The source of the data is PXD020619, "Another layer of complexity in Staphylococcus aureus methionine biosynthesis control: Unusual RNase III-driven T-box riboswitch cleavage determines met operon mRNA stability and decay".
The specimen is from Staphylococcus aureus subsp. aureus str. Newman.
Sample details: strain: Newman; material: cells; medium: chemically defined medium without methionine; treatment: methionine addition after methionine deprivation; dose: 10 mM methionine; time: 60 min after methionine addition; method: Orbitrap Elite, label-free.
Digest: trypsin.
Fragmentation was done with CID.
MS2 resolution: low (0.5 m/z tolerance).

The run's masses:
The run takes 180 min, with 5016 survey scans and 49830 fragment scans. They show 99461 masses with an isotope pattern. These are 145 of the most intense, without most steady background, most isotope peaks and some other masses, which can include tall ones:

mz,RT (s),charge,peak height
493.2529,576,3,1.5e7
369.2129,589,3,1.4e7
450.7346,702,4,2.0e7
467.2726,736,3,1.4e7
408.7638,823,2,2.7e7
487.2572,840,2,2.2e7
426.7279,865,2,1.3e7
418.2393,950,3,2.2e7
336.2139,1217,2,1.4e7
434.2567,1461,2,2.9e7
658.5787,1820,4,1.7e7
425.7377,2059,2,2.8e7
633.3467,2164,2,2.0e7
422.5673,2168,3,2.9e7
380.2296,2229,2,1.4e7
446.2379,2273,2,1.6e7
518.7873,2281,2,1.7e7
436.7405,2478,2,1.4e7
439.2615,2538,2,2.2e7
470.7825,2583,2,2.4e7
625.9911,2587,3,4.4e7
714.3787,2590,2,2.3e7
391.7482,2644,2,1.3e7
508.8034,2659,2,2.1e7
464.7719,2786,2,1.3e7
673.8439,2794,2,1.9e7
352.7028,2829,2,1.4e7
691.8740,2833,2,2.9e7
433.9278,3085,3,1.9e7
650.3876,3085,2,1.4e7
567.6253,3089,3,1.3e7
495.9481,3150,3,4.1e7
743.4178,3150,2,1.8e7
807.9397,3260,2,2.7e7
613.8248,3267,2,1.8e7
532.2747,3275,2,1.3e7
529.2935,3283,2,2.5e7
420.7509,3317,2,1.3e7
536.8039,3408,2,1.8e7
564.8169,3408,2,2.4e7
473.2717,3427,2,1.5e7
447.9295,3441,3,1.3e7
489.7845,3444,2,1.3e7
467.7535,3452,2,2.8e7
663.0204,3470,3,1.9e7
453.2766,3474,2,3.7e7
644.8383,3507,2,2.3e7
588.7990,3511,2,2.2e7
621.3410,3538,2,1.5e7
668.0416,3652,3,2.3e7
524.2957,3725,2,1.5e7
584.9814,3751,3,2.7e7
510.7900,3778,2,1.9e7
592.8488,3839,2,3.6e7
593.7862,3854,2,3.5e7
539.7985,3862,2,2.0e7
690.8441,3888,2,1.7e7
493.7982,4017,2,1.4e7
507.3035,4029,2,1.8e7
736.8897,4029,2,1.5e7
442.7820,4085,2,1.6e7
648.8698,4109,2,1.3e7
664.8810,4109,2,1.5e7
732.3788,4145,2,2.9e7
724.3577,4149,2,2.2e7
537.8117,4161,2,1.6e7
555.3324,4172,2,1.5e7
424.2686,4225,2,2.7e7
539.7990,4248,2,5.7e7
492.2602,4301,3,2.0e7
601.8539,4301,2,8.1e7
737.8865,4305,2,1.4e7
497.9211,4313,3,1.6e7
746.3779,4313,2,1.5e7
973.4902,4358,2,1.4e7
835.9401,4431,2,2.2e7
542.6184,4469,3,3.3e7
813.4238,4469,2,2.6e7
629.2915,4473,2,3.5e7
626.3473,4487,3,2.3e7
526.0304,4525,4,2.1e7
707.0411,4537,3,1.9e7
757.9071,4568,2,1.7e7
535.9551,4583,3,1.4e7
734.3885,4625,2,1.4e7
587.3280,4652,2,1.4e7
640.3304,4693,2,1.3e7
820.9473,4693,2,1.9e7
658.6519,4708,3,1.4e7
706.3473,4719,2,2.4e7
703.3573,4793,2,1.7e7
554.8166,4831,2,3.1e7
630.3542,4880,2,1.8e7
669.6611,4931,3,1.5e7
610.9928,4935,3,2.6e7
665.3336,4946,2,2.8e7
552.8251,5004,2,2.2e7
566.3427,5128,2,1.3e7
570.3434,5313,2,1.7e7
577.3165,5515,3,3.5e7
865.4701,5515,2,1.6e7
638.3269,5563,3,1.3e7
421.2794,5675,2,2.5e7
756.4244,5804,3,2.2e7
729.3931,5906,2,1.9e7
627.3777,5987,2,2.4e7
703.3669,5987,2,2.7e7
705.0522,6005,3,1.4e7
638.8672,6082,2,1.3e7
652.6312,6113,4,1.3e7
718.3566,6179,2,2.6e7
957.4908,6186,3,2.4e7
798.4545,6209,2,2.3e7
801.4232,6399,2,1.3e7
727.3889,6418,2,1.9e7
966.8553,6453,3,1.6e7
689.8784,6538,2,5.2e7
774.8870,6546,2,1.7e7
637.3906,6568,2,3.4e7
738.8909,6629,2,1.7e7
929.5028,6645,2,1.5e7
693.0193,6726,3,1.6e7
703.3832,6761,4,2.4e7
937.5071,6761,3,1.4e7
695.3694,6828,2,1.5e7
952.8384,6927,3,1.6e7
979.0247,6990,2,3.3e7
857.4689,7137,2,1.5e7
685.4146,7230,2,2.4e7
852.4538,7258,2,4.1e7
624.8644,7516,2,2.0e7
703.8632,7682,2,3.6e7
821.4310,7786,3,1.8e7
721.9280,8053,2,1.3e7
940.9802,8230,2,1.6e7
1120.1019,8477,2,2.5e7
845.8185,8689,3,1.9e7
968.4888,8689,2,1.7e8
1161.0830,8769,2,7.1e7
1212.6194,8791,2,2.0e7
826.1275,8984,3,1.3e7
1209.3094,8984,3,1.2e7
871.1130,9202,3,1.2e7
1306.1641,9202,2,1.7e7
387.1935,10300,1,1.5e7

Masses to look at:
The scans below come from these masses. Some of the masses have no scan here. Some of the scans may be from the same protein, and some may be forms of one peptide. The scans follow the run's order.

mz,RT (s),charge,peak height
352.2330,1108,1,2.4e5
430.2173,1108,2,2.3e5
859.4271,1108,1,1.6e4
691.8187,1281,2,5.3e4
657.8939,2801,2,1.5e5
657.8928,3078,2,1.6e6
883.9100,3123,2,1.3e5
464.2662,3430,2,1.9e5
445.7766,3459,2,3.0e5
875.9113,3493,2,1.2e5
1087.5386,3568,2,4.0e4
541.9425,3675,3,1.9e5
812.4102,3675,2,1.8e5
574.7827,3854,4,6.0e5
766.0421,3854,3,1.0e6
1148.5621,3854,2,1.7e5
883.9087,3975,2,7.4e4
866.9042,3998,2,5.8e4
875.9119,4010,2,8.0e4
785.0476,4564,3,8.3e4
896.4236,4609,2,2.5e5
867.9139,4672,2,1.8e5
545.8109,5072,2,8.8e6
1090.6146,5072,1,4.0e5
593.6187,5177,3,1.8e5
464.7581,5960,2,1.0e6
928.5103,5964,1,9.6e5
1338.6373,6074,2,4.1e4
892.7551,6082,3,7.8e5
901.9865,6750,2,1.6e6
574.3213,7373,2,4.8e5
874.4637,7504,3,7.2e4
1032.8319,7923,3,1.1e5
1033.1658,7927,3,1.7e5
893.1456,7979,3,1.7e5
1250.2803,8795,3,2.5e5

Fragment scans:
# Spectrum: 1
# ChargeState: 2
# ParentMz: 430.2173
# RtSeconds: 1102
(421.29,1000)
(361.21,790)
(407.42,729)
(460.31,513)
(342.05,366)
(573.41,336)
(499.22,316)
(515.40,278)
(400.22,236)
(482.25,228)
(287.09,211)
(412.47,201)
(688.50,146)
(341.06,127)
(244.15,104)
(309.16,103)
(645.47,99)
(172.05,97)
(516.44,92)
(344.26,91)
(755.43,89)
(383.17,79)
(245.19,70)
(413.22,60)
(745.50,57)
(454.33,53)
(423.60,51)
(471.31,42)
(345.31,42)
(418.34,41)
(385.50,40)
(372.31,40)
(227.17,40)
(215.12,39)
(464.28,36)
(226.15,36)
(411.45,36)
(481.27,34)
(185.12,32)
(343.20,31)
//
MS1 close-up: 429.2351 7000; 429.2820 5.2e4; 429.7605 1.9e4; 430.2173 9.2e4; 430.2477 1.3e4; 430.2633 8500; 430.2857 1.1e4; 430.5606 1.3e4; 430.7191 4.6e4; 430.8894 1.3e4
Fragment ions: 361.21 y3, 460.31 y4, 573.41 y5, 688.50 y6, 745.50 y7, 172.05 b2, 287.09 b3, 400.22 b4, 499.22 b5, 344.26 y3-NH3, 383.17 b4-NH3, 481.27 b5-H2O, 482.25 b5-NH3, 372.31 a4, 471.31 a5, 421.29 p-H2O 2+
Peptide: NGDLVGER, probability 99%

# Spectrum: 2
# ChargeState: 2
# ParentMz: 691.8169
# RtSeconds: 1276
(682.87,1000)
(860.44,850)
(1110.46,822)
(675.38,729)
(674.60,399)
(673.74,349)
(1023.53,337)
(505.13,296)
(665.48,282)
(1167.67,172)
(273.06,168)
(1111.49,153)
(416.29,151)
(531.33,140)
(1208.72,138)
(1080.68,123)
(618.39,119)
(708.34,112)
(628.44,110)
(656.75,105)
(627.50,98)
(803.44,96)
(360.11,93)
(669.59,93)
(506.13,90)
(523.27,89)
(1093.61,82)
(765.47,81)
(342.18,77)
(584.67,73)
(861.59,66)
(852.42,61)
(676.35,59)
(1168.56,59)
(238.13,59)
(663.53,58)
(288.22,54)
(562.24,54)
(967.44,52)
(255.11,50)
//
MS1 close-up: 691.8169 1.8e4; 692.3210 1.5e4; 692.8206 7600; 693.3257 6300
Fragment ions: 288.22 y2, 416.29 y3, 531.33 y4, 618.39 y5, 675.38 y6, 803.44 y7, 860.44 y8, 1023.53 y9, 1110.46 y10, 273.06 b2, 360.11 b3, 523.27 b4, 708.34 b6, 765.47 b7, 852.42 b8, 967.44 b9, 1093.61 y10-NH3, 255.11 b2-H2O, 342.18 b3-H2O, 505.13 b4-H2O, 562.24 b5-H2O, 682.87 p-H2O 2+, 676.35 y6 iso1, 861.59 y8 iso1, 1111.49 y10 iso1
Peptide: [Carbamidomethyl]-SQSYGQGSDQIR, probability 65%

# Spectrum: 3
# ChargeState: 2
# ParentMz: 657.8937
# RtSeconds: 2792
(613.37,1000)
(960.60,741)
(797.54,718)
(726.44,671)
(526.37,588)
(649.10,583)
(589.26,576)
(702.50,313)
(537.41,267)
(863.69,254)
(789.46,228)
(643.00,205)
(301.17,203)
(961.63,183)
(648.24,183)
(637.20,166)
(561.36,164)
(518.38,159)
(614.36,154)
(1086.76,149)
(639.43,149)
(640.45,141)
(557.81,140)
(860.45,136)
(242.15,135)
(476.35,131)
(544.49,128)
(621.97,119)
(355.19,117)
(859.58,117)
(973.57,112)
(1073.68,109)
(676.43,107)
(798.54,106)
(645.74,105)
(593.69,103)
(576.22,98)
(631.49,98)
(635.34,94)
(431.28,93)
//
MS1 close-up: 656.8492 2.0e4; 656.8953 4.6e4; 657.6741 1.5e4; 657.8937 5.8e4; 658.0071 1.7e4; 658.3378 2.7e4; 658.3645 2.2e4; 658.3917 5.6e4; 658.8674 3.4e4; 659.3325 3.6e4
Fragment ions: 526.37 y4, 613.37 y5, 726.44 y6, 797.54 y7, 960.60 y8, 1073.68 y9, 537.41 y9 2+, 242.15 b3, 355.19 b4, 518.38 b5, 589.26 b6, 702.50 b7, 789.46 b8, 561.36 a6, 649.10 p-H2O 2+, 614.36 y5 iso1, 798.54 y7 iso1, 961.63 y8 iso1
Peptide: GAIIYAISPK[Carbamidomethyl]PK, probability 40%; GAIIYAISPKPK[Carbamidomethyl], probability 30%

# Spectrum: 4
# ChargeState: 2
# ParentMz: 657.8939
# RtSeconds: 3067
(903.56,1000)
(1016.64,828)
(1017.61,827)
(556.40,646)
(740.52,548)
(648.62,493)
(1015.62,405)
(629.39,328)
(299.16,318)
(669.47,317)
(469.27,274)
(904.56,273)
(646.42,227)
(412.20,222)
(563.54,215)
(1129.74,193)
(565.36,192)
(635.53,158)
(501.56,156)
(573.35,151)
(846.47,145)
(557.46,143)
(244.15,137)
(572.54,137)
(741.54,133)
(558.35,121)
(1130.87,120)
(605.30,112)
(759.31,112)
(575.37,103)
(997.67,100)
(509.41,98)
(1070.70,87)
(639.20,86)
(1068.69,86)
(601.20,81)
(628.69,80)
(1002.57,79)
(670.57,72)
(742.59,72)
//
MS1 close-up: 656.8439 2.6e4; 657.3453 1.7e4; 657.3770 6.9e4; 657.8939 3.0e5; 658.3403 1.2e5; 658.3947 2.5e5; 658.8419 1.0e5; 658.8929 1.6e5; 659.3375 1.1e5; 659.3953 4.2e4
Fragment ions: 244.15 y2, 469.27 y4, 556.40 y5, 669.47 y6, 740.52 y7, 903.56 y8, 1016.64 y9, 1129.74 y10, 565.36 y10 2+, 601.20 y11 2+, 299.16 b3, 412.20 b4, 575.37 b5, 646.42 b6, 846.47 b8, 648.62 p-H2O 2+, 557.46 y5 iso1, 670.57 y6 iso1, 741.54 y7 iso1, 904.56 y8 iso1, 1130.87 y10 iso1
Peptide: [Carbamidomethyl]-GAIIYAISPKPK, probability 35%

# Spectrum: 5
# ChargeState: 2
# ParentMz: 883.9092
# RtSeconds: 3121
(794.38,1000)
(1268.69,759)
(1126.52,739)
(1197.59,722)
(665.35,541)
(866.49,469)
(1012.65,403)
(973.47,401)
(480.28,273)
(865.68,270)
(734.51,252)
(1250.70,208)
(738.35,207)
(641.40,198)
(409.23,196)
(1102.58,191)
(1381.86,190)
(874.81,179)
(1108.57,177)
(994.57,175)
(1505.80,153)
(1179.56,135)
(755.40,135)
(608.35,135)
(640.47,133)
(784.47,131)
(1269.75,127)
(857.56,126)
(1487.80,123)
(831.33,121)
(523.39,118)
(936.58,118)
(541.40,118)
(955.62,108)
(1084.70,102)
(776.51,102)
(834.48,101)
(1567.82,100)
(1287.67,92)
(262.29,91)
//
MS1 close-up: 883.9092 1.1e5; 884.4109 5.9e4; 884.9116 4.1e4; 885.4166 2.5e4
Fragment ions: 262.29 y2, 409.23 y3, 480.28 y4, 608.35 y5, 665.35 y6, 794.38 y7, 1012.65 y8, 1126.52 y9, 1197.59 y10, 1268.69 y11, 1381.86 y12, 1567.82 y14, 784.47 y14 2+, 641.40 b7, 755.40 b8, 973.47 b9, 1102.58 b10, 1287.67 b12, 1505.80 b14, 994.57 y8-H2O, 1108.57 y9-H2O, 1179.56 y10-H2O, 738.35 b8-NH3, 874.81 p-H2O 2+, 1269.75 y11 iso1
Peptide: AQGEIAANW[Dioxidation]EGQAFSR, probability 90%

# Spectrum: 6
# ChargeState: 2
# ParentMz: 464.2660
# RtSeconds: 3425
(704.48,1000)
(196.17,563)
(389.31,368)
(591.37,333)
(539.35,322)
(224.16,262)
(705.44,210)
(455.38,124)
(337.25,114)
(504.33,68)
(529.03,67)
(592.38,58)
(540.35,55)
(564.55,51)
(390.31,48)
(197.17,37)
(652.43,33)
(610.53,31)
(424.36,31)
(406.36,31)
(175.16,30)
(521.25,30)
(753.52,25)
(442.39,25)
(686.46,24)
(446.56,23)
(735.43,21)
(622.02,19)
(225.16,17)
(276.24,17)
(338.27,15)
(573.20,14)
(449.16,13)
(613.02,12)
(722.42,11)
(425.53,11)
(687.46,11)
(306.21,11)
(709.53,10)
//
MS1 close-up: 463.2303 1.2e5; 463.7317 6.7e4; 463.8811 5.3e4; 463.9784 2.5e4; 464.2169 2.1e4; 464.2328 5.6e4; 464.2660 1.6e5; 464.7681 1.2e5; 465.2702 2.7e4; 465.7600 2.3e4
Fragment ions: nothing assigned
Peptide: unidentified

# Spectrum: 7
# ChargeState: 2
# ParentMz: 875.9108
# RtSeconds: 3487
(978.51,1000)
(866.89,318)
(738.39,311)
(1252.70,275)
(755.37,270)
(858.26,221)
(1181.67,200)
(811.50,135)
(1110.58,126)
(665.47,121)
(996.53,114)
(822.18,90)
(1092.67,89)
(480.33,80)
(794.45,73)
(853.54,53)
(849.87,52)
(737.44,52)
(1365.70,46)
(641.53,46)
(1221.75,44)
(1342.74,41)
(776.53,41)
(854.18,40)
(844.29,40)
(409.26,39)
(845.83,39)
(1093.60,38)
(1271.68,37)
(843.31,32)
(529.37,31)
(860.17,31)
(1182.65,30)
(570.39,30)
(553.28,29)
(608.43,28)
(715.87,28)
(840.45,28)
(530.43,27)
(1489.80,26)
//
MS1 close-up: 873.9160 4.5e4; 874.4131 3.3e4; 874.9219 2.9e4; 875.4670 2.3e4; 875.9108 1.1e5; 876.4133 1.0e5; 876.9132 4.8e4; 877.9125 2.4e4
Fragment ions: 409.26 y3, 480.33 y4, 608.43 y5, 665.47 y6, 794.45 y7, 1252.70 y11, 1365.70 y12, 840.45 y15 2+, 1271.68 b12, 1342.74 b13, 1489.80 b14, 866.89 p-H2O 2+
Peptide: AQGEISANWEGQAFSR, probability 90%; AQGEIASNWEGQAFSR, probability 10%

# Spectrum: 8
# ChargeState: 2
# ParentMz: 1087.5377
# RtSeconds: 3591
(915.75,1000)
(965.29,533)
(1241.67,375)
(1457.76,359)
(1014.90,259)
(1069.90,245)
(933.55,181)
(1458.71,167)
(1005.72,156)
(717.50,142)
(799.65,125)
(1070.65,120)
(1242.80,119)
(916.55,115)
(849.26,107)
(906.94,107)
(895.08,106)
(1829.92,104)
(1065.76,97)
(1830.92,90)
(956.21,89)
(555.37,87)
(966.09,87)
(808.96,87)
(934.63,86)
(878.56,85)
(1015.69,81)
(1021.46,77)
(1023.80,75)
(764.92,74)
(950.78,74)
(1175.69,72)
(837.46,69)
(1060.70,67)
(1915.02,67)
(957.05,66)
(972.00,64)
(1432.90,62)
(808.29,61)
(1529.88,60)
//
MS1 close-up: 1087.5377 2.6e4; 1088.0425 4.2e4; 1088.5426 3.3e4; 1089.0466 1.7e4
Fragment ions: 717.50 y7, 933.55 y9, 555.37 b5, 878.56 b8, 1241.67 b11, 1457.76 b13, 764.92 b14 2+, 1829.92 b17, 915.75 b17 2+, 965.29 b18 2+, 956.21 b18-H2O 2+, 1005.72 b19-H2O 2+, 934.63 y9 iso1, 1242.80 b11 iso1, 1458.71 b13 iso1, 1830.92 b17 iso1
Peptide: RVEAVGHETFDTDASVDVVK, probability 99%

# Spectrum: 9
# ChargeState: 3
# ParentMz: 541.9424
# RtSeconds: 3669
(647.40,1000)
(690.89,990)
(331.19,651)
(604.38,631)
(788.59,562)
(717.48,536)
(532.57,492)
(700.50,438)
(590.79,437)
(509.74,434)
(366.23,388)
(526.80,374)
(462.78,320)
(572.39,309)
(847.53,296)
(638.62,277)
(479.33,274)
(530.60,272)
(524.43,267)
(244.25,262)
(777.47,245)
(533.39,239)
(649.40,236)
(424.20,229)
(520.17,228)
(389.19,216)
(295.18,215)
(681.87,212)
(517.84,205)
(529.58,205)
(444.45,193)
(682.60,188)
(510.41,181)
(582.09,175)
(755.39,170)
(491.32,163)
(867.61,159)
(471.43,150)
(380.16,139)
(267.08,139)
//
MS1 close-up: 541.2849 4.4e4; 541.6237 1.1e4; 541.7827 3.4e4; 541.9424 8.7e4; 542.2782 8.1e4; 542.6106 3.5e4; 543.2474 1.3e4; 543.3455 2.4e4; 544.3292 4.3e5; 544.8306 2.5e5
Fragment ions: 331.19 y3, 444.45 y4, 572.39 y5, 700.50 y6, 847.53 y7, 424.20 y7 2+, 649.40 b5, 777.47 b6, 389.19 b6 2+, 462.78 b7 2+, 526.80 b8 2+, 590.79 b9 2+, 647.40 b10 2+, 479.33 y8-H2O 2+, 517.84 b8-H2O 2+, 638.62 b10-H2O 2+, 244.25 y2 or b2, 681.87 b11-H2O 2+ or y11-H2O 2+, 690.89 y11 2+ or b11 2+
Peptide: SRFEEQFQQLSPK, probability 99%

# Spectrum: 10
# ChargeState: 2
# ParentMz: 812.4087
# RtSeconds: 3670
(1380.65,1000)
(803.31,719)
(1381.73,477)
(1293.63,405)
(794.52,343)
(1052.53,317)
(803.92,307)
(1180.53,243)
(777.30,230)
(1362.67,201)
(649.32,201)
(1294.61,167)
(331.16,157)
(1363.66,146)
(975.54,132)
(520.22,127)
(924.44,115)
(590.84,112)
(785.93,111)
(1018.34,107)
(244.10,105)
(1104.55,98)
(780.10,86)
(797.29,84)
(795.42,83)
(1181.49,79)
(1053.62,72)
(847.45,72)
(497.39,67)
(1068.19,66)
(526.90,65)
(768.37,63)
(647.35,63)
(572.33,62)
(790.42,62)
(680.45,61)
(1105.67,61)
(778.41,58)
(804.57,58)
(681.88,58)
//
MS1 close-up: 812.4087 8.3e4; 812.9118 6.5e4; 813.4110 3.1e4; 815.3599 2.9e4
The same neutral mass as scan 9, in a different charge state and at about the same time. Shared peaks include that scan's b5, b6, b8 2+, b9 2+, b10 2+, y3, y5 and y7.
Fragment ions: 331.16 y3, 572.33 y5, 847.45 y7, 975.54 y8, 1104.55 y9, 1380.65 y11, 520.22 b4, 649.32 b5, 777.30 b6, 924.44 b7, 1052.53 b8, 526.90 b8 2+, 1180.53 b9, 590.84 b9 2+, 1293.63 b10, 647.35 b10 2+, 244.10 y2 or b2, 1362.67 b11-H2O or y11-H2O, 803.31 p-H2O 2+, 778.41 b6 iso1, 1053.62 b8 iso1, 1105.67 y9 iso1, 1181.49 b9 iso1, 1294.61 b10 iso1, 1381.73 y11 iso1
Peptide: SRFEEQFQQLSPK, probability 98%

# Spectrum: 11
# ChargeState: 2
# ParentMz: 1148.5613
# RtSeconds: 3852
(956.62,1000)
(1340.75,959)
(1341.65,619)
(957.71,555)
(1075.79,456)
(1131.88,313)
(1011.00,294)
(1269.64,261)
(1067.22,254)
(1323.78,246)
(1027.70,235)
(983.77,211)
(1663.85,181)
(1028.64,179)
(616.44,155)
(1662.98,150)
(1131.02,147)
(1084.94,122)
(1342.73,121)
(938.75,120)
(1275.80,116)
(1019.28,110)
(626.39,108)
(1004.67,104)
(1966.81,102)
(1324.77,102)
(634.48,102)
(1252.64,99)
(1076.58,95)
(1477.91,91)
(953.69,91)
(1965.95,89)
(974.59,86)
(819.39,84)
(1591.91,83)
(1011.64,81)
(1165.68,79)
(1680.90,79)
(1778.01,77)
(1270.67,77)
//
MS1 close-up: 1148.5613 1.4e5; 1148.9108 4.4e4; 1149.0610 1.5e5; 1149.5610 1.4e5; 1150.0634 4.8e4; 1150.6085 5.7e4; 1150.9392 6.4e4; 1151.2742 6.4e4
Fragment ions: 956.62 y9, 1027.70 y10, 1477.91 y14, 1591.91 y15, 1662.98 y16, 1778.01 y17, 953.69 y18 2+, 634.48 b5, 819.39 b7, 1004.67 b9, 1269.64 b11, 1340.75 b12, 1680.90 b15, 1965.95 b18, 983.77 b18 2+, 1019.28 b19 2+, 1275.80 y12-NH3, 1252.64 b11-NH3, 1323.78 b12-NH3, 1663.85 b15-NH3, 616.44 y6 or b5-H2O, 957.71 y9 iso1, 1028.64 y10 iso1, 1270.67 b11 iso1, 1324.77 b12-NH3 iso1, 1341.65 b12 iso1, 1966.81 b18 iso1
Peptide: FENKDANGQQHAPGWGLDALK, probability 99%

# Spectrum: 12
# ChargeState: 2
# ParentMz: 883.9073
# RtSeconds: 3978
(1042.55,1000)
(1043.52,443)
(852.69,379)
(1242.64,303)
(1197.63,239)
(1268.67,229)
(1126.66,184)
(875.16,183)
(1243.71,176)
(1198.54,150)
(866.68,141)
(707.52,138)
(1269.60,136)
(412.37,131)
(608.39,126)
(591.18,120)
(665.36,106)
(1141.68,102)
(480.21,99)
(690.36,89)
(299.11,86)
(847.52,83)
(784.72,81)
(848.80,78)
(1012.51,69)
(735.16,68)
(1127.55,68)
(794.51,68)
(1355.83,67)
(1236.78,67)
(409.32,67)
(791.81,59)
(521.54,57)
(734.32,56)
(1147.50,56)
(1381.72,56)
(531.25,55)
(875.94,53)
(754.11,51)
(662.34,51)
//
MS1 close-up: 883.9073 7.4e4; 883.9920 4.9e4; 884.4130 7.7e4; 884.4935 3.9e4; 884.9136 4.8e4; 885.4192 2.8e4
Same precursor as scan 5, but 14 min later. The peaks in common include that scan's y6, y7, y8, y9, y10, y11, y12 and y14 2+.
Fragment ions: 409.32 y3, 480.21 y4, 608.39 y5, 665.36 y6, 794.51 y7, 1012.51 y8, 1126.66 y9, 1197.63 y10, 1268.67 y11, 1381.72 y12, 784.72 y14 2+, 1141.68 b11-H2O, 875.16 p-H2O 2+, 1127.55 y9 iso1, 1198.54 y10 iso1
Peptide: AQGEIAANW[Dioxidation]EGQAFSR, probability 90%

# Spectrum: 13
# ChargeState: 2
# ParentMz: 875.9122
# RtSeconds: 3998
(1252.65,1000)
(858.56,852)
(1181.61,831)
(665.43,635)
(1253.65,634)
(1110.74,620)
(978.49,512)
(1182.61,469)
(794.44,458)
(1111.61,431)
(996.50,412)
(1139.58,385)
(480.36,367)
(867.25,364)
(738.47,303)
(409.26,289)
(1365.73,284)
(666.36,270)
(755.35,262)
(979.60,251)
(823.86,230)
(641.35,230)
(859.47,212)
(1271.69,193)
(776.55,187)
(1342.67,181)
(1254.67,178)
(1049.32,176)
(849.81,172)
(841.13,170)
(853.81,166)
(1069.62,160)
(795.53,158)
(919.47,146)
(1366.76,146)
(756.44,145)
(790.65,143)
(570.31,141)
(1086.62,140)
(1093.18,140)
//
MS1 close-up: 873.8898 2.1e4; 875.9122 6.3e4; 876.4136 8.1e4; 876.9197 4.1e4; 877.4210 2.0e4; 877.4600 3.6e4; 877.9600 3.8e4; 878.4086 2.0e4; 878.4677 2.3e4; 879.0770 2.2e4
Same precursor as scan 7, but 9 min later. Recurring here: that scan's b12, b13, y3, y4, y6, y7, y11 and y12.
Fragment ions: 409.26 y3, 480.36 y4, 665.43 y6, 794.44 y7, 1252.65 y11, 1365.73 y12, 776.55 y14 2+, 1086.62 b10, 1271.69 b12, 1342.67 b13, 1069.62 b10-NH3, 867.25 p-H2O 2+, 666.36 y6 iso1, 795.53 y7 iso1, 1253.65 y11 iso1, 1366.76 y12 iso1
Peptide: AQGEISANWEGQAFSR, probability 80%; AQGEIASNWEGQAFSR, probability 10%

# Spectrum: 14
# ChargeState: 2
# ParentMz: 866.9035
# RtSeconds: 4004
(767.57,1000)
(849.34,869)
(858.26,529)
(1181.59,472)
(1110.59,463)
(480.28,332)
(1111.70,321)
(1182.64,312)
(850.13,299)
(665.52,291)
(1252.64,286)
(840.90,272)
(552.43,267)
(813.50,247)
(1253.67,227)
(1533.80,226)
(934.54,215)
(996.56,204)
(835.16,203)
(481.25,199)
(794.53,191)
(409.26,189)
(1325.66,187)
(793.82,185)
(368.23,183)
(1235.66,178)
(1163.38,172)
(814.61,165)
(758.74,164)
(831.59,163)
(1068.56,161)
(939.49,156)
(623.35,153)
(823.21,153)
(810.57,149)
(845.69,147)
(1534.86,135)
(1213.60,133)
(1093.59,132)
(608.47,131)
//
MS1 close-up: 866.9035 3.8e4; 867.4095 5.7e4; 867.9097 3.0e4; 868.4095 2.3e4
Compared with scan 7, the neutral mass is about 18.01 Da lighter. Shared peaks include that scan's y3, y4, y5, y6, y7 and y11. Shifted by that mass, divided by the ion's charge: scan 7's b12 to 1253.67, y15 2+ to 831.59.
Fragment ions: 409.26 y3, 480.28 y4, 608.47 y5, 665.52 y6, 794.53 y7, 1252.64 y11, 1533.80 y14, 767.57 y14 2+, 831.59 y15 2+, 368.23 b4, 939.49 b9, 1068.56 b10, 1253.67 b12, 1235.66 b12-H2O or y11-NH3, 858.26 p-H2O 2+, 1534.86 y14 iso1
Peptide: AQGE[Dehydrated]ISANWEGQAFSR, probability 70%; AQGE[Dehydrated]IASNWEGQAFSR, probability 15%

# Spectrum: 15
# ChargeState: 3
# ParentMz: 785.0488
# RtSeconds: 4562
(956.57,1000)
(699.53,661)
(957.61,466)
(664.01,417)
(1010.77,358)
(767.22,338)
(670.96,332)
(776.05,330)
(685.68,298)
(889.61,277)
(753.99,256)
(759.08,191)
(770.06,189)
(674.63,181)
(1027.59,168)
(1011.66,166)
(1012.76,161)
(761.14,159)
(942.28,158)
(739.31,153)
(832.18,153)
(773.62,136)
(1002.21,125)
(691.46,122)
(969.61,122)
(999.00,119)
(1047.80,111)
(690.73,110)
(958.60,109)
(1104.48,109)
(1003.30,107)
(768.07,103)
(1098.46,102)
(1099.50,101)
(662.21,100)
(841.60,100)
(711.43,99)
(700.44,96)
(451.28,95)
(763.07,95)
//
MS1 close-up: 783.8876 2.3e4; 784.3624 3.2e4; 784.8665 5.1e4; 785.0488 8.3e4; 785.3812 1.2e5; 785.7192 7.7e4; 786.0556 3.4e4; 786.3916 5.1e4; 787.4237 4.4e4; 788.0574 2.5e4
Against scan 11, the neutral mass is about 57.02 Da heavier. The peaks in common include that scan's y9 and y10. Shifted by that mass, divided by the ion's charge: scan 11's b5 to 691.46, b19 2+ to 1047.80.
Fragment ions: 956.57 y9, 1027.59 y10, 832.18 y16 2+, 1010.77 y19 2+, 691.46 b5, 664.01 b11 2+, 699.53 b12 2+, 1047.80 b19 2+, 1104.48 b20 2+, 957.61 y9 iso1
Peptide: [Carbamidomethyl]-FENKDANGQQHAPGWGLDALK, probability 60%; FE[Carbamidomethyl]NKDANGQQHAPGWGLDALK, probability 5%

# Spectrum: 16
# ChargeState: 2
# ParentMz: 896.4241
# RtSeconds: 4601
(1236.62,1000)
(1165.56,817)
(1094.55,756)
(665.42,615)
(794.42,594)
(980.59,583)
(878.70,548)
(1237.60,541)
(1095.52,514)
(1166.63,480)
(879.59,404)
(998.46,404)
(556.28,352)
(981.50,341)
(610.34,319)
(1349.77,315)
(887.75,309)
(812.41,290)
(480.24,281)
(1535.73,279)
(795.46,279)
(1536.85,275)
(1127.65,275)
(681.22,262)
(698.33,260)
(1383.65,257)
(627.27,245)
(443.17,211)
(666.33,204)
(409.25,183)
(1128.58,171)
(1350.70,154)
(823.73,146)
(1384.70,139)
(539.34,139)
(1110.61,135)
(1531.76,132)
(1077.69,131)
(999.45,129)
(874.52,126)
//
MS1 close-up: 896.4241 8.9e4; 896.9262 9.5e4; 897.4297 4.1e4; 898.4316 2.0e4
Compared with scan 5, this peptide measures about 25.03 Da heavier. Recurring here: scan 5's y3, y4, y6 and y7. Shifted by that mass: scan 5's b9 to 998.46, b10 to 1127.65.
Fragment ions: 409.25 y3, 480.24 y4, 665.42 y6, 794.42 y7, 980.59 y8, 1094.55 y9, 1165.56 y10, 1236.62 y11, 1349.77 y12, 1535.73 y14, 443.17 b4, 556.28 b5, 627.27 b6, 698.33 b7, 812.41 b8, 998.46 b9, 1127.65 b10, 1383.65 b13, 539.34 b5-NH3, 610.34 b6-NH3, 681.22 b7-NH3, 1110.61 b10-NH3, 887.75 p-H2O 2+, 666.33 y6 iso1, 795.46 y7 iso1, 981.50 y8 iso1, 999.45 b9 iso1, 1095.52 y9 iso1, 1128.58 b10 iso1, 1166.63 y10 iso1, 1237.60 y11 iso1, 1350.70 y12 iso1, 1384.70 b13 iso1, 1536.85 y14 iso1
Peptide: [Carbamidomethyl]-AQGEIAANWEGQAFSR, probability 60%

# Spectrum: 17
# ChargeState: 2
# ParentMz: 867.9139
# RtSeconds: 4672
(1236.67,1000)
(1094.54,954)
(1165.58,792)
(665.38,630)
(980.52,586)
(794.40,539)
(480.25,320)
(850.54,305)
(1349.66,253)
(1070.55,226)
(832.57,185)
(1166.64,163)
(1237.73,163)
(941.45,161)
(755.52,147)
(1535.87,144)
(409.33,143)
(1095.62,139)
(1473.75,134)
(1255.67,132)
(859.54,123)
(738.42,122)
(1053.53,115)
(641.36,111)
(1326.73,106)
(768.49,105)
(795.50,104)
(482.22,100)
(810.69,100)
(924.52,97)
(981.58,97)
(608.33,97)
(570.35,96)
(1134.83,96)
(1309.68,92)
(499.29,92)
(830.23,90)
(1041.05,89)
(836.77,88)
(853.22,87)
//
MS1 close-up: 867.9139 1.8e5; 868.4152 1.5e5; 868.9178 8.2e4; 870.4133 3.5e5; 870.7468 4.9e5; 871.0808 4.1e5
Relative to scan 12, this peptide measures about 31.99 Da lighter. Shared peaks include scan 12's y3, y4, y5, y6 and y7. Shifted by that mass: that scan's y8 to 980.52, y9 to 1094.54, y10 to 1165.58, y11 to 1236.67, y12 to 1349.66.
Fragment ions: 409.33 y3, 480.25 y4, 608.33 y5, 665.38 y6, 794.40 y7, 980.52 y8, 1094.54 y9, 1165.58 y10, 1236.67 y11, 1349.66 y12, 1535.87 y14, 768.49 y14 2+, 832.57 y15 2+, 499.29 b5, 570.35 b6, 641.36 b7, 755.52 b8, 941.45 b9, 1070.55 b10, 1255.67 b12, 1326.73 b13, 1473.75 b14, 482.22 b5-NH3, 738.42 b8-NH3, 924.52 b9-NH3, 1053.53 b10-NH3, 1309.68 b13-NH3, 795.50 y7 iso1, 981.58 y8 iso1, 1095.62 y9 iso1, 1166.64 y10 iso1, 1237.73 y11 iso1
Peptide: AQGEIAANWEGQAFSR, probability 99%

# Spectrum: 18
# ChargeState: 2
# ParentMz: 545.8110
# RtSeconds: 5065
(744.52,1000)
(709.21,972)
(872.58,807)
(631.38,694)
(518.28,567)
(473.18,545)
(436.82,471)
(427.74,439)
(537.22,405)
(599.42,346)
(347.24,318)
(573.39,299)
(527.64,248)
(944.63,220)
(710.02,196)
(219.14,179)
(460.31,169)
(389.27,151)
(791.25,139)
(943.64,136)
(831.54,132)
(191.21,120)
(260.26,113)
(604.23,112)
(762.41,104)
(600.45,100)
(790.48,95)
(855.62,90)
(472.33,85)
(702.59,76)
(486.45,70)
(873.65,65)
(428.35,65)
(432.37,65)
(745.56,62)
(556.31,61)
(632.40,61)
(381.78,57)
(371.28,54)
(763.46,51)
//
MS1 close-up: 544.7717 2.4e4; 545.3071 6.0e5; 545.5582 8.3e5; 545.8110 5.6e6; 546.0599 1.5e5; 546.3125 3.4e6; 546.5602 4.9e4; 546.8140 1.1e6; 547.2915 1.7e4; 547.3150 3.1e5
Fragment ions: 260.26 y2, 389.27 y3, 518.28 y4, 631.38 y5, 744.52 y6, 872.58 y7, 436.82 y7 2+, 943.64 y8, 472.33 y8 2+, 219.14 b2, 347.24 b3, 460.31 b4, 573.39 b5, 702.59 b6, 831.54 b7, 944.63 b8, 371.28 y3-H2O, 855.62 y7-NH3, 556.31 b5-NH3, 191.21 a2, 432.37 a4, 537.22 p-H2O 2+, 632.40 y5 iso1, 745.56 y6 iso1, 873.65 y7 iso1
Peptide: FAQLLEEIK, probability 99%

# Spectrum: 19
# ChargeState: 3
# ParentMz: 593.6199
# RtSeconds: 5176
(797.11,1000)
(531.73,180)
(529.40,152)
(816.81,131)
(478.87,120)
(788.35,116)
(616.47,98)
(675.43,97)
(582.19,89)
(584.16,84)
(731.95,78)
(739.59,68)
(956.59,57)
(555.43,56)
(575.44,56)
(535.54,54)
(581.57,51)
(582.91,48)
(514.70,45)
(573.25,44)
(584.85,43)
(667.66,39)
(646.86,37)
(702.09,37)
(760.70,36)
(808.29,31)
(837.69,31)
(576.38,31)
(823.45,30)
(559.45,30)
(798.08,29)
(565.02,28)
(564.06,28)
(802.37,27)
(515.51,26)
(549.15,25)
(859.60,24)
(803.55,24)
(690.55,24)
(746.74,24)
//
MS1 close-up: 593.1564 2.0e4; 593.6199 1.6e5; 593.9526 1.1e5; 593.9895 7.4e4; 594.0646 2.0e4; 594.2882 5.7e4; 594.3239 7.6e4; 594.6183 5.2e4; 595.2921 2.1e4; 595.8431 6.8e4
Fragment ions: 559.45 y5, 616.47 y6, 802.37 y7, 859.60 y8, 956.59 y9, 478.87 y9 2+, 646.86 y12 2+, 739.59 y14 2+, 797.11 y15 2+, 531.73 y15 3+, 582.19 b11 2+, 816.81 b16 2+, 788.35 y15-NH3 2+ or y15-H2O 2+
Peptide: DAN[Deamidated]GQQHAPGWGLDALK, probability 85%; DANGQ[Deamidated]QHAPGWGLDALK, probability 5%

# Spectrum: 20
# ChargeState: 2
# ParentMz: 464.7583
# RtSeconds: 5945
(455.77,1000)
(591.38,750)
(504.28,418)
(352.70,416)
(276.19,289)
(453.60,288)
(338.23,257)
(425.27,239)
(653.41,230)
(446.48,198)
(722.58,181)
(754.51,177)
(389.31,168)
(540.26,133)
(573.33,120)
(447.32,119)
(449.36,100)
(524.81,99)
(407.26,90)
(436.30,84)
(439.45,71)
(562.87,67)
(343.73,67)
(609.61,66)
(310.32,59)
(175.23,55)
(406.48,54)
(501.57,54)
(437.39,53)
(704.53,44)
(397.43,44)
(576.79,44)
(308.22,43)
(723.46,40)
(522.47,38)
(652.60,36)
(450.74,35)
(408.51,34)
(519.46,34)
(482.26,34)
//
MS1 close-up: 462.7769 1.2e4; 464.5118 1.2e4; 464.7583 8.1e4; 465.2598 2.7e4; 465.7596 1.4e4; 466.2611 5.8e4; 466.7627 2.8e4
Fragment ions: 175.23 y1, 276.19 y2, 389.31 y3, 504.28 y4, 591.38 y5, 704.53 y6, 352.70 y6 2+, 338.23 b3, 425.27 b4, 540.26 b5, 653.41 b6, 754.51 b7, 573.33 y5-H2O, 407.26 b4-H2O, 310.32 a3, 455.77 p-H2O 2+
Peptide: [Gln->pyro-Glu]-QILSDLTR, probability 99%

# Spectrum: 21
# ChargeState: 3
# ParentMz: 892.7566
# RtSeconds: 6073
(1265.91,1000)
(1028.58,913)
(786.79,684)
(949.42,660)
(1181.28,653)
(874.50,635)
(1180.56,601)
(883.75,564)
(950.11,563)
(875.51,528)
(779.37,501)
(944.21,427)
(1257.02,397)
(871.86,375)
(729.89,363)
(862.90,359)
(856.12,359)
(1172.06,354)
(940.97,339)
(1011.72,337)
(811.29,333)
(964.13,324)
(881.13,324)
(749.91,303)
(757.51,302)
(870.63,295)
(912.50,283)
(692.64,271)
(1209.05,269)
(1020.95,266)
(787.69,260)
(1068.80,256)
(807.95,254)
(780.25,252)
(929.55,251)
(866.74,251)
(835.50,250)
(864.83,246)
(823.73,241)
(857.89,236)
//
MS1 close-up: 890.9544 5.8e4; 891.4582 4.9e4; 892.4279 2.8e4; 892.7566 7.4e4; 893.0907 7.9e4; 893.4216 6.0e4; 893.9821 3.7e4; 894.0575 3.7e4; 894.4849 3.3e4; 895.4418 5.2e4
Fragment ions: 779.37 y7, 929.55 b9, 1028.58 b10, 949.42 b17 2+, 1180.56 b21 2+, 1209.05 b22 2+, 1265.91 b23 2+, 912.50 b9-NH3, 780.25 y7 iso1
Peptide: QQLNSTADAVQEQDQQLSNNFGLQ, probability 60%

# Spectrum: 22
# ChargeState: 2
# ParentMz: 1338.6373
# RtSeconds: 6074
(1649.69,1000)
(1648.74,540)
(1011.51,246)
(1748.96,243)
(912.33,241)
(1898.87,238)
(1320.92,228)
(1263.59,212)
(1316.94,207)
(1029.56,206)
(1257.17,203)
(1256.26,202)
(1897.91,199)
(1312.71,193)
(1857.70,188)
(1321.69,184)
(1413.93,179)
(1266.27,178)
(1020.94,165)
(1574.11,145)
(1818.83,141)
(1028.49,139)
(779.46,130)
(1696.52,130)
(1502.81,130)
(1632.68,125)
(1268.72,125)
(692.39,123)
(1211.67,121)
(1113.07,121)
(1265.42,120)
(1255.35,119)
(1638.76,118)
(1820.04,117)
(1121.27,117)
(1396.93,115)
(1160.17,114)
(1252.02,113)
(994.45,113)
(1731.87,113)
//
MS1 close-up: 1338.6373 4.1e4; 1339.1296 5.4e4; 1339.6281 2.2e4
Fragment ions: 692.39 y6, 779.46 y7, 1263.59 y11, 1648.74 y14, 1818.83 y16, 1028.49 b10, 1897.91 b17, 912.33 b9-NH3, 1011.51 b10-NH3, 1638.76 b15-H2O, 1898.87 b17 iso1
Peptide: QQLNSTADAVQEQDQQLSNNFGLQ, probability 90%

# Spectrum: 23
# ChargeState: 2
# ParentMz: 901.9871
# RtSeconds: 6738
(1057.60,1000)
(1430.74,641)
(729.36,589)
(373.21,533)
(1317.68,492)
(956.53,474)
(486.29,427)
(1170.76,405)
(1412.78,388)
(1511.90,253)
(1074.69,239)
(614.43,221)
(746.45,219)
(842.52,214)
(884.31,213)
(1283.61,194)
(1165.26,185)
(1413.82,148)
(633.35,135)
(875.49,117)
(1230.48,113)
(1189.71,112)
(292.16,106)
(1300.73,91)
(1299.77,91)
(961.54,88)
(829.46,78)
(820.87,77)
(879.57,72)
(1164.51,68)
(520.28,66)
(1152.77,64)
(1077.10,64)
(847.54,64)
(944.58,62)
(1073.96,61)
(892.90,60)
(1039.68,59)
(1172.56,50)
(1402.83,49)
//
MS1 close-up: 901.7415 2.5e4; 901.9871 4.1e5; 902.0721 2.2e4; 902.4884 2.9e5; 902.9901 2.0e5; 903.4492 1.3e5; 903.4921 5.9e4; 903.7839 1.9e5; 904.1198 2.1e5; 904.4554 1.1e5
Fragment ions: 373.21 y3, 486.29 y4, 614.43 y5, 842.52 y7, 956.53 y8, 1057.60 y9, 1170.76 y10, 1283.61 y11, 1412.78 y12, 1511.90 y13, 292.16 b2, 520.28 b4, 633.35 b5, 746.45 b6, 847.54 b7, 961.54 b8, 1074.69 b9, 1189.71 b10, 1317.68 b11, 1430.74 b12, 1039.68 y9-H2O, 1152.77 y10-H2O, 829.46 b7-H2O, 944.58 b8-NH3, 1172.56 b10-NH3, 1299.77 b11-H2O, 1300.73 b11-NH3, 1402.83 a12, 729.36 y6 or b6-NH3, 892.90 p-H2O 2+, 1413.82 y12 iso1
Peptide: YQVELLTNLDQLPTR, probability 99%

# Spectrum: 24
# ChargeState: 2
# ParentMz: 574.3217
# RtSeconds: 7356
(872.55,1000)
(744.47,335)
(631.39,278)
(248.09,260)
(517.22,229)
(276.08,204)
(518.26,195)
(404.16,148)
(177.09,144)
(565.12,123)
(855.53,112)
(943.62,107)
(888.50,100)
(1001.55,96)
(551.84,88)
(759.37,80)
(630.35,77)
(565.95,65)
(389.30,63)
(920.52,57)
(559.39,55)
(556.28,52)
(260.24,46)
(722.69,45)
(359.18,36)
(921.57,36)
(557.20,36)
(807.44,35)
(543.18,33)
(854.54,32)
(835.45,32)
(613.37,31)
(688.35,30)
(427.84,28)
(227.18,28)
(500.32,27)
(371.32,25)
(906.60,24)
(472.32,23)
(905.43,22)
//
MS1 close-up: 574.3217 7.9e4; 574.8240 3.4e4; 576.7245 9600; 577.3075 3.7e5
Relative to scan 18, the neutral mass is about 57.02 Da heavier. Recurring here: scan 18's y2, y3, y4, y5, y6, y7, y8 and y8 2+. Shifted by that mass: scan 18's b2 to 276.08, b3 to 404.16, b4 to 517.22, b5 to 630.35, b6 to 759.37.
Fragment ions: 260.24 y2, 389.30 y3, 518.26 y4, 631.39 y5, 744.47 y6, 872.55 y7, 943.62 y8, 472.32 y8 2+, 276.08 b2, 404.16 b3, 517.22 b4, 630.35 b5, 759.37 b6, 888.50 b7, 1001.55 b8, 371.32 y3-H2O, 854.54 y7-H2O, 855.53 y7-NH3, 177.09 a1, 248.09 a2, 565.12 p-H2O 2+
Peptide: [Carbamidomethyl]-FAQLLEEIK, probability 90%

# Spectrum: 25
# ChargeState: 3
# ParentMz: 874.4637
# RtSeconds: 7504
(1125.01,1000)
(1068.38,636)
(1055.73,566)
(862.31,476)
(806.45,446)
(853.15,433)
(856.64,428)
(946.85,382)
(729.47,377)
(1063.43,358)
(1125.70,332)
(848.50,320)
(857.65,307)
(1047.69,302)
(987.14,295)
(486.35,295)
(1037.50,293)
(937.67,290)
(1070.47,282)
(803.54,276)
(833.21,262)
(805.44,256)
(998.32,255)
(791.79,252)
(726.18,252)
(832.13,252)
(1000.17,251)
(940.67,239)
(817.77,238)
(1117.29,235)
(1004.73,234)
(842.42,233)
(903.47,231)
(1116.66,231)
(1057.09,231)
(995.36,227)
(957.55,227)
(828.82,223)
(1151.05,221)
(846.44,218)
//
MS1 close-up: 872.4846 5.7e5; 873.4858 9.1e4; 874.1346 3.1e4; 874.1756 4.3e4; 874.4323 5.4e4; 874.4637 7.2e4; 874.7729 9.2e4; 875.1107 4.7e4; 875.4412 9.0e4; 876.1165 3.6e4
Fragment ions: 486.35 y4, 729.47 y6, 842.42 y7, 957.55 y8, 833.21 b14 2+, 946.85 b16 2+, 1004.73 b17 2+, 1068.38 b18 2+, 1125.01 b19 2+
Peptide: YILGQDKYQVELLTN[Deamidated]LDQLPTR, probability 50%; YILGQ[Deamidated]DKYQVELLTNLDQLPTR, probability 15%; YILGQDKYQ[Deamidated]VELLTNLDQLPTR, probability 15%

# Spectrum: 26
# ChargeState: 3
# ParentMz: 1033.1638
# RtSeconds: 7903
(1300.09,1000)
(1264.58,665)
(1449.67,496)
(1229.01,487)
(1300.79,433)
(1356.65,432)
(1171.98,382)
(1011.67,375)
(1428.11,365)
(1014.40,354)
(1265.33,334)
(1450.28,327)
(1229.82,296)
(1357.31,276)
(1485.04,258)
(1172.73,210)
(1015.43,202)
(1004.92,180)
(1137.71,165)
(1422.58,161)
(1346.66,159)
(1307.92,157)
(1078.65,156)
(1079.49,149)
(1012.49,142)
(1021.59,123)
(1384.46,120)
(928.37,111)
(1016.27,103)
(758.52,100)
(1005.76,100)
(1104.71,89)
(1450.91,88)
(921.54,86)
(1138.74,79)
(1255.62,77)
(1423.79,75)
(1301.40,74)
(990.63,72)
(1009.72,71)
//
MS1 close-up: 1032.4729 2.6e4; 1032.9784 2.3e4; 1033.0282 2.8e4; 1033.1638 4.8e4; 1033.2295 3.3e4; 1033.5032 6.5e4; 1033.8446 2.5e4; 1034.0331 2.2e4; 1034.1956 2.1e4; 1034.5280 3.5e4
Fragment ions: 1104.71 y9, 921.54 y15 2+, 1014.40 y17 2+, 1171.98 y19 2+, 1229.01 y20 2+, 1264.58 y21 2+, 1300.09 y22 2+, 1356.65 y23 2+, 1449.67 y25 2+, 1009.72 y26 3+, 1384.46 b24 2+, 1428.11 b25 2+, 1255.62 y21-H2O 2+
Peptide: AQGEIAANWEGQ[Deamidated]AFSRFEEQFQQLSPK, probability 15%; AQGEIAAN[Deamidated]WEGQAFSRFEEQFQQLSPK, probability 5%; AQGEIAANWEGQAFSRFEEQFQ[Deamidated]QLSPK, probability 5%; AQGEIAANWEGQAFSRFEEQ[Deamidated]FQQLSPK, probability 5%

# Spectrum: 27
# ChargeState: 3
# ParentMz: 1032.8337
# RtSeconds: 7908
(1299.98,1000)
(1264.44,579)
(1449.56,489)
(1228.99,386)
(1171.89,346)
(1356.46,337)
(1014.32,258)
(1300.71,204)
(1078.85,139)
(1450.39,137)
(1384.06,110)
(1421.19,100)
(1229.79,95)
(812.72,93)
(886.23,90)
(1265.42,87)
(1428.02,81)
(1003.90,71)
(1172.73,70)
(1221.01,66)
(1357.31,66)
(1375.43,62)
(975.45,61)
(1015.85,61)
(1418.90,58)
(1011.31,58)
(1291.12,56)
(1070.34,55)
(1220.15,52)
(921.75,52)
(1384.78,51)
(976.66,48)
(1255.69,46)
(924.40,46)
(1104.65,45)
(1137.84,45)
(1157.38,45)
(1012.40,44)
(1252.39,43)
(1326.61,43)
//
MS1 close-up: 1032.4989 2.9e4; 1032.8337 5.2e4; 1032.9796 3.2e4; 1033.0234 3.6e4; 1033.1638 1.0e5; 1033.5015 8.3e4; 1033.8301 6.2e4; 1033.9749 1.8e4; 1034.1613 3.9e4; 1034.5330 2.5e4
Relative to scan 10, this peptide measures about 1472.68 Da heavier. Shared peaks include that scan's y8 and y9. Shifted by that mass, divided by the ion's charge: that scan's b10 2+ to 1384.06 (b24 2+ here).
Fragment ions: 975.45 y8, 1104.65 y9, 812.72 y13 2+, 886.23 y14 2+, 921.75 y15 2+, 1014.32 y17 2+, 1078.85 y18 2+, 1171.89 y19 2+, 1228.99 y20 2+, 1264.44 y21 2+, 1299.98 y22 2+, 1356.46 y23 2+, 1449.56 y25 2+, 1326.61 b13, 1384.06 b24 2+, 924.40 b9-NH3
Peptide: AQGEIAANWEGQAFSRFEEQFQQLSPK, probability 99%

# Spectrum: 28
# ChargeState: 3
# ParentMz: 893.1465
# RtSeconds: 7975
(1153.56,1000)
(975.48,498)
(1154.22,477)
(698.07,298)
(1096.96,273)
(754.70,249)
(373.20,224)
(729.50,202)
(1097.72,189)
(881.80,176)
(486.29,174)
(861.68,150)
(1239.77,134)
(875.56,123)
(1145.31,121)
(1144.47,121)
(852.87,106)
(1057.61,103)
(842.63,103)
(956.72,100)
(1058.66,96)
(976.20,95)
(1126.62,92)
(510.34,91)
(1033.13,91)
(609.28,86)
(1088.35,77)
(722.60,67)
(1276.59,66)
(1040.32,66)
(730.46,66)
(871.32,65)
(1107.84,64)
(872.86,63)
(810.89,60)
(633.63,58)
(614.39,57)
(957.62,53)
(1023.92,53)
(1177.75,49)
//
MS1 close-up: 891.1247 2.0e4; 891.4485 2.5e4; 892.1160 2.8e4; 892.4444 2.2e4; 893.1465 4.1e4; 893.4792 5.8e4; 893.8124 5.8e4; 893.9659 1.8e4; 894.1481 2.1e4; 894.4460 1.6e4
Fragment ions: 373.20 y3, 486.29 y4, 729.50 y6, 842.63 y7, 956.72 y8, 1057.61 y9, 875.56 b7, 754.70 b12 2+, 810.89 b13 2+, 861.68 b14 2+, 975.48 b16 2+, 1096.96 b18 2+, 1153.56 b19 2+, 1144.47 b19-H2O 2+, 698.07 b11 2+ or y12-H2O 2+, 957.62 y8 iso1
Peptide: [Carbamidomethyl]-YILGQDKYQVELLTNLDQLPTR, probability 25%; YILGQDK[Carbamidomethyl]YQVELLTNLDQLPTR, probability 15%; YILGQD[Carbamidomethyl]KYQVELLTNLDQLPTR, probability 10%

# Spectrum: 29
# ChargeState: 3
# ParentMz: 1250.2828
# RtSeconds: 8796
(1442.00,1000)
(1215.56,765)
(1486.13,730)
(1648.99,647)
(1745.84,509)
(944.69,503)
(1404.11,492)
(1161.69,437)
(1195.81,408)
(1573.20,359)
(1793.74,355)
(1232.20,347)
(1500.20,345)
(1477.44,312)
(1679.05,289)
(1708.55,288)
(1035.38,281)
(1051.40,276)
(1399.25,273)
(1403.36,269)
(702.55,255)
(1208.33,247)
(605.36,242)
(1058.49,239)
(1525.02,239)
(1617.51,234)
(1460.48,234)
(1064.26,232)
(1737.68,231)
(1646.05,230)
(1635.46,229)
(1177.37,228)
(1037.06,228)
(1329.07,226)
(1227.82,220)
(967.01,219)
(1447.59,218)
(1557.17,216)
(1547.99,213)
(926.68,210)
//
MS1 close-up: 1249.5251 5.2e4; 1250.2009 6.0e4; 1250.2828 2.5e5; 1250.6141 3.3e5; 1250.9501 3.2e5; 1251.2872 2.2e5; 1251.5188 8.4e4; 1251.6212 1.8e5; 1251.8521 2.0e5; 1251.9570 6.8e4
Fragment ions: nothing assigned
Peptide: unidentified

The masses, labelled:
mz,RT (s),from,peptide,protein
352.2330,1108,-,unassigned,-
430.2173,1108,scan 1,NGDLVGER,Uncharacterized protein (A0A0H3K6W6)
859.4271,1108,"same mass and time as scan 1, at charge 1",NGDLVGER,Uncharacterized protein (A0A0H3K6W6)
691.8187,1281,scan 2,[Carbamidomethyl]-SQSYGQGSDQIR (uncertain),"esxA, if the peptide is right"
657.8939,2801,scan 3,GAIIYAISPK[Carbamidomethyl]PK (only a guess),"Uncharacterized protein (A0A0H3K6W6), if the peptide is right"
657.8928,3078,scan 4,[Carbamidomethyl]-GAIIYAISPKPK (only a guess),"Uncharacterized protein (A0A0H3K6W6), if the peptide is right"
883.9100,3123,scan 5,AQGEIAANW[Dioxidation]EGQAFSR,esxA
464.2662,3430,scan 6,unassigned,-
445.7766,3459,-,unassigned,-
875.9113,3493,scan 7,AQGEISANWEGQAFSR,a variant or close relative of esxA
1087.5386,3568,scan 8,RVEAVGHETFDTDASVDVVK,Uncharacterized protein (A0A0H3K6W6)
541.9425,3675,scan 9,SRFEEQFQQLSPK,esxA
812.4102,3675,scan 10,SRFEEQFQQLSPK,esxA
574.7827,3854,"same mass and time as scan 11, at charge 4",FENKDANGQQHAPGWGLDALK,Uncharacterized protein (A0A0H3K6W6)
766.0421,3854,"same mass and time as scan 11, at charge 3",FENKDANGQQHAPGWGLDALK,Uncharacterized protein (A0A0H3K6W6)
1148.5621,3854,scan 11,FENKDANGQQHAPGWGLDALK,Uncharacterized protein (A0A0H3K6W6)
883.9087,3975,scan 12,AQGEIAANW[Dioxidation]EGQAFSR,esxA
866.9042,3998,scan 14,AQGE[Dehydrated]ISANWEGQAFSR (uncertain),"a variant or close relative of esxA, if the peptide is right"
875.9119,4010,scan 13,AQGEISANWEGQAFSR (uncertain),"a variant or close relative of esxA, if the peptide is right"
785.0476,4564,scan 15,[Carbamidomethyl]-FENKDANGQQHAPGWGLDALK (uncertain),"Uncharacterized protein (A0A0H3K6W6), if the peptide is right"
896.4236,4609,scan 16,[Carbamidomethyl]-AQGEIAANWEGQAFSR (uncertain),"esxA, if the peptide is right"
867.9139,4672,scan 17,AQGEIAANWEGQAFSR,esxA
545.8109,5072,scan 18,FAQLLEEIK,esxA
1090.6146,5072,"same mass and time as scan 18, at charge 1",FAQLLEEIK,esxA
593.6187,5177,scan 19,DAN[Deamidated]GQQHAPGWGLDALK (site uncertain),Uncharacterized protein (A0A0H3K6W6)
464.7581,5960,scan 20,[Gln->pyro-Glu]-QILSDLTR,esxA
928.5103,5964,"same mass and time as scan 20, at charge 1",[Gln->pyro-Glu]-QILSDLTR,esxA
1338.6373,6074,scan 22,QQLNSTADAVQEQDQQLSNNFGLQ,esxA
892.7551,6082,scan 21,QQLNSTADAVQEQDQQLSNNFGLQ (uncertain),"esxA, if the peptide is right"
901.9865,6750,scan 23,YQVELLTNLDQLPTR,Uncharacterized protein (A0A0H3K6W6)
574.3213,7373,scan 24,[Carbamidomethyl]-FAQLLEEIK,esxA
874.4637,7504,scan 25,YILGQDKYQVELLTN[Deamidated]LDQLPTR (site uncertain),Uncharacterized protein (A0A0H3K6W6)
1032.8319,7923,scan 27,AQGEIAANWEGQAFSRFEEQFQQLSPK,esxA
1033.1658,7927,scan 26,AQGEIAANWEGQ[Deamidated]AFSRFEEQFQQLSPK (only a guess),"esxA, if the peptide is right"
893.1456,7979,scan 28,[Carbamidomethyl]-YILGQDKYQVELLTNLDQLPTR (only a guess),"Uncharacterized protein (A0A0H3K6W6), if the peptide is right"
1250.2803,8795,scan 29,unassigned,-

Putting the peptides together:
- Scans 1, 8, 11, 19, 23 and 25: 6 peptides of Uncharacterized protein (NWMN_0347, A0A0H3K6W6). These scans cover residues 145-165 and 172-221 of its 250 residues. Scans 3, 4, 15 and 28 may belong here too.
- Scans 5, 7, 9, 10, 12, 17, 18, 20, 22, 24 and 27: 7 peptides of Type VII secretion system extracellular protein A (esxA, P0C046) or of its close relatives. Scans 2, 13, 14, 16, 21 and 26 may belong here too.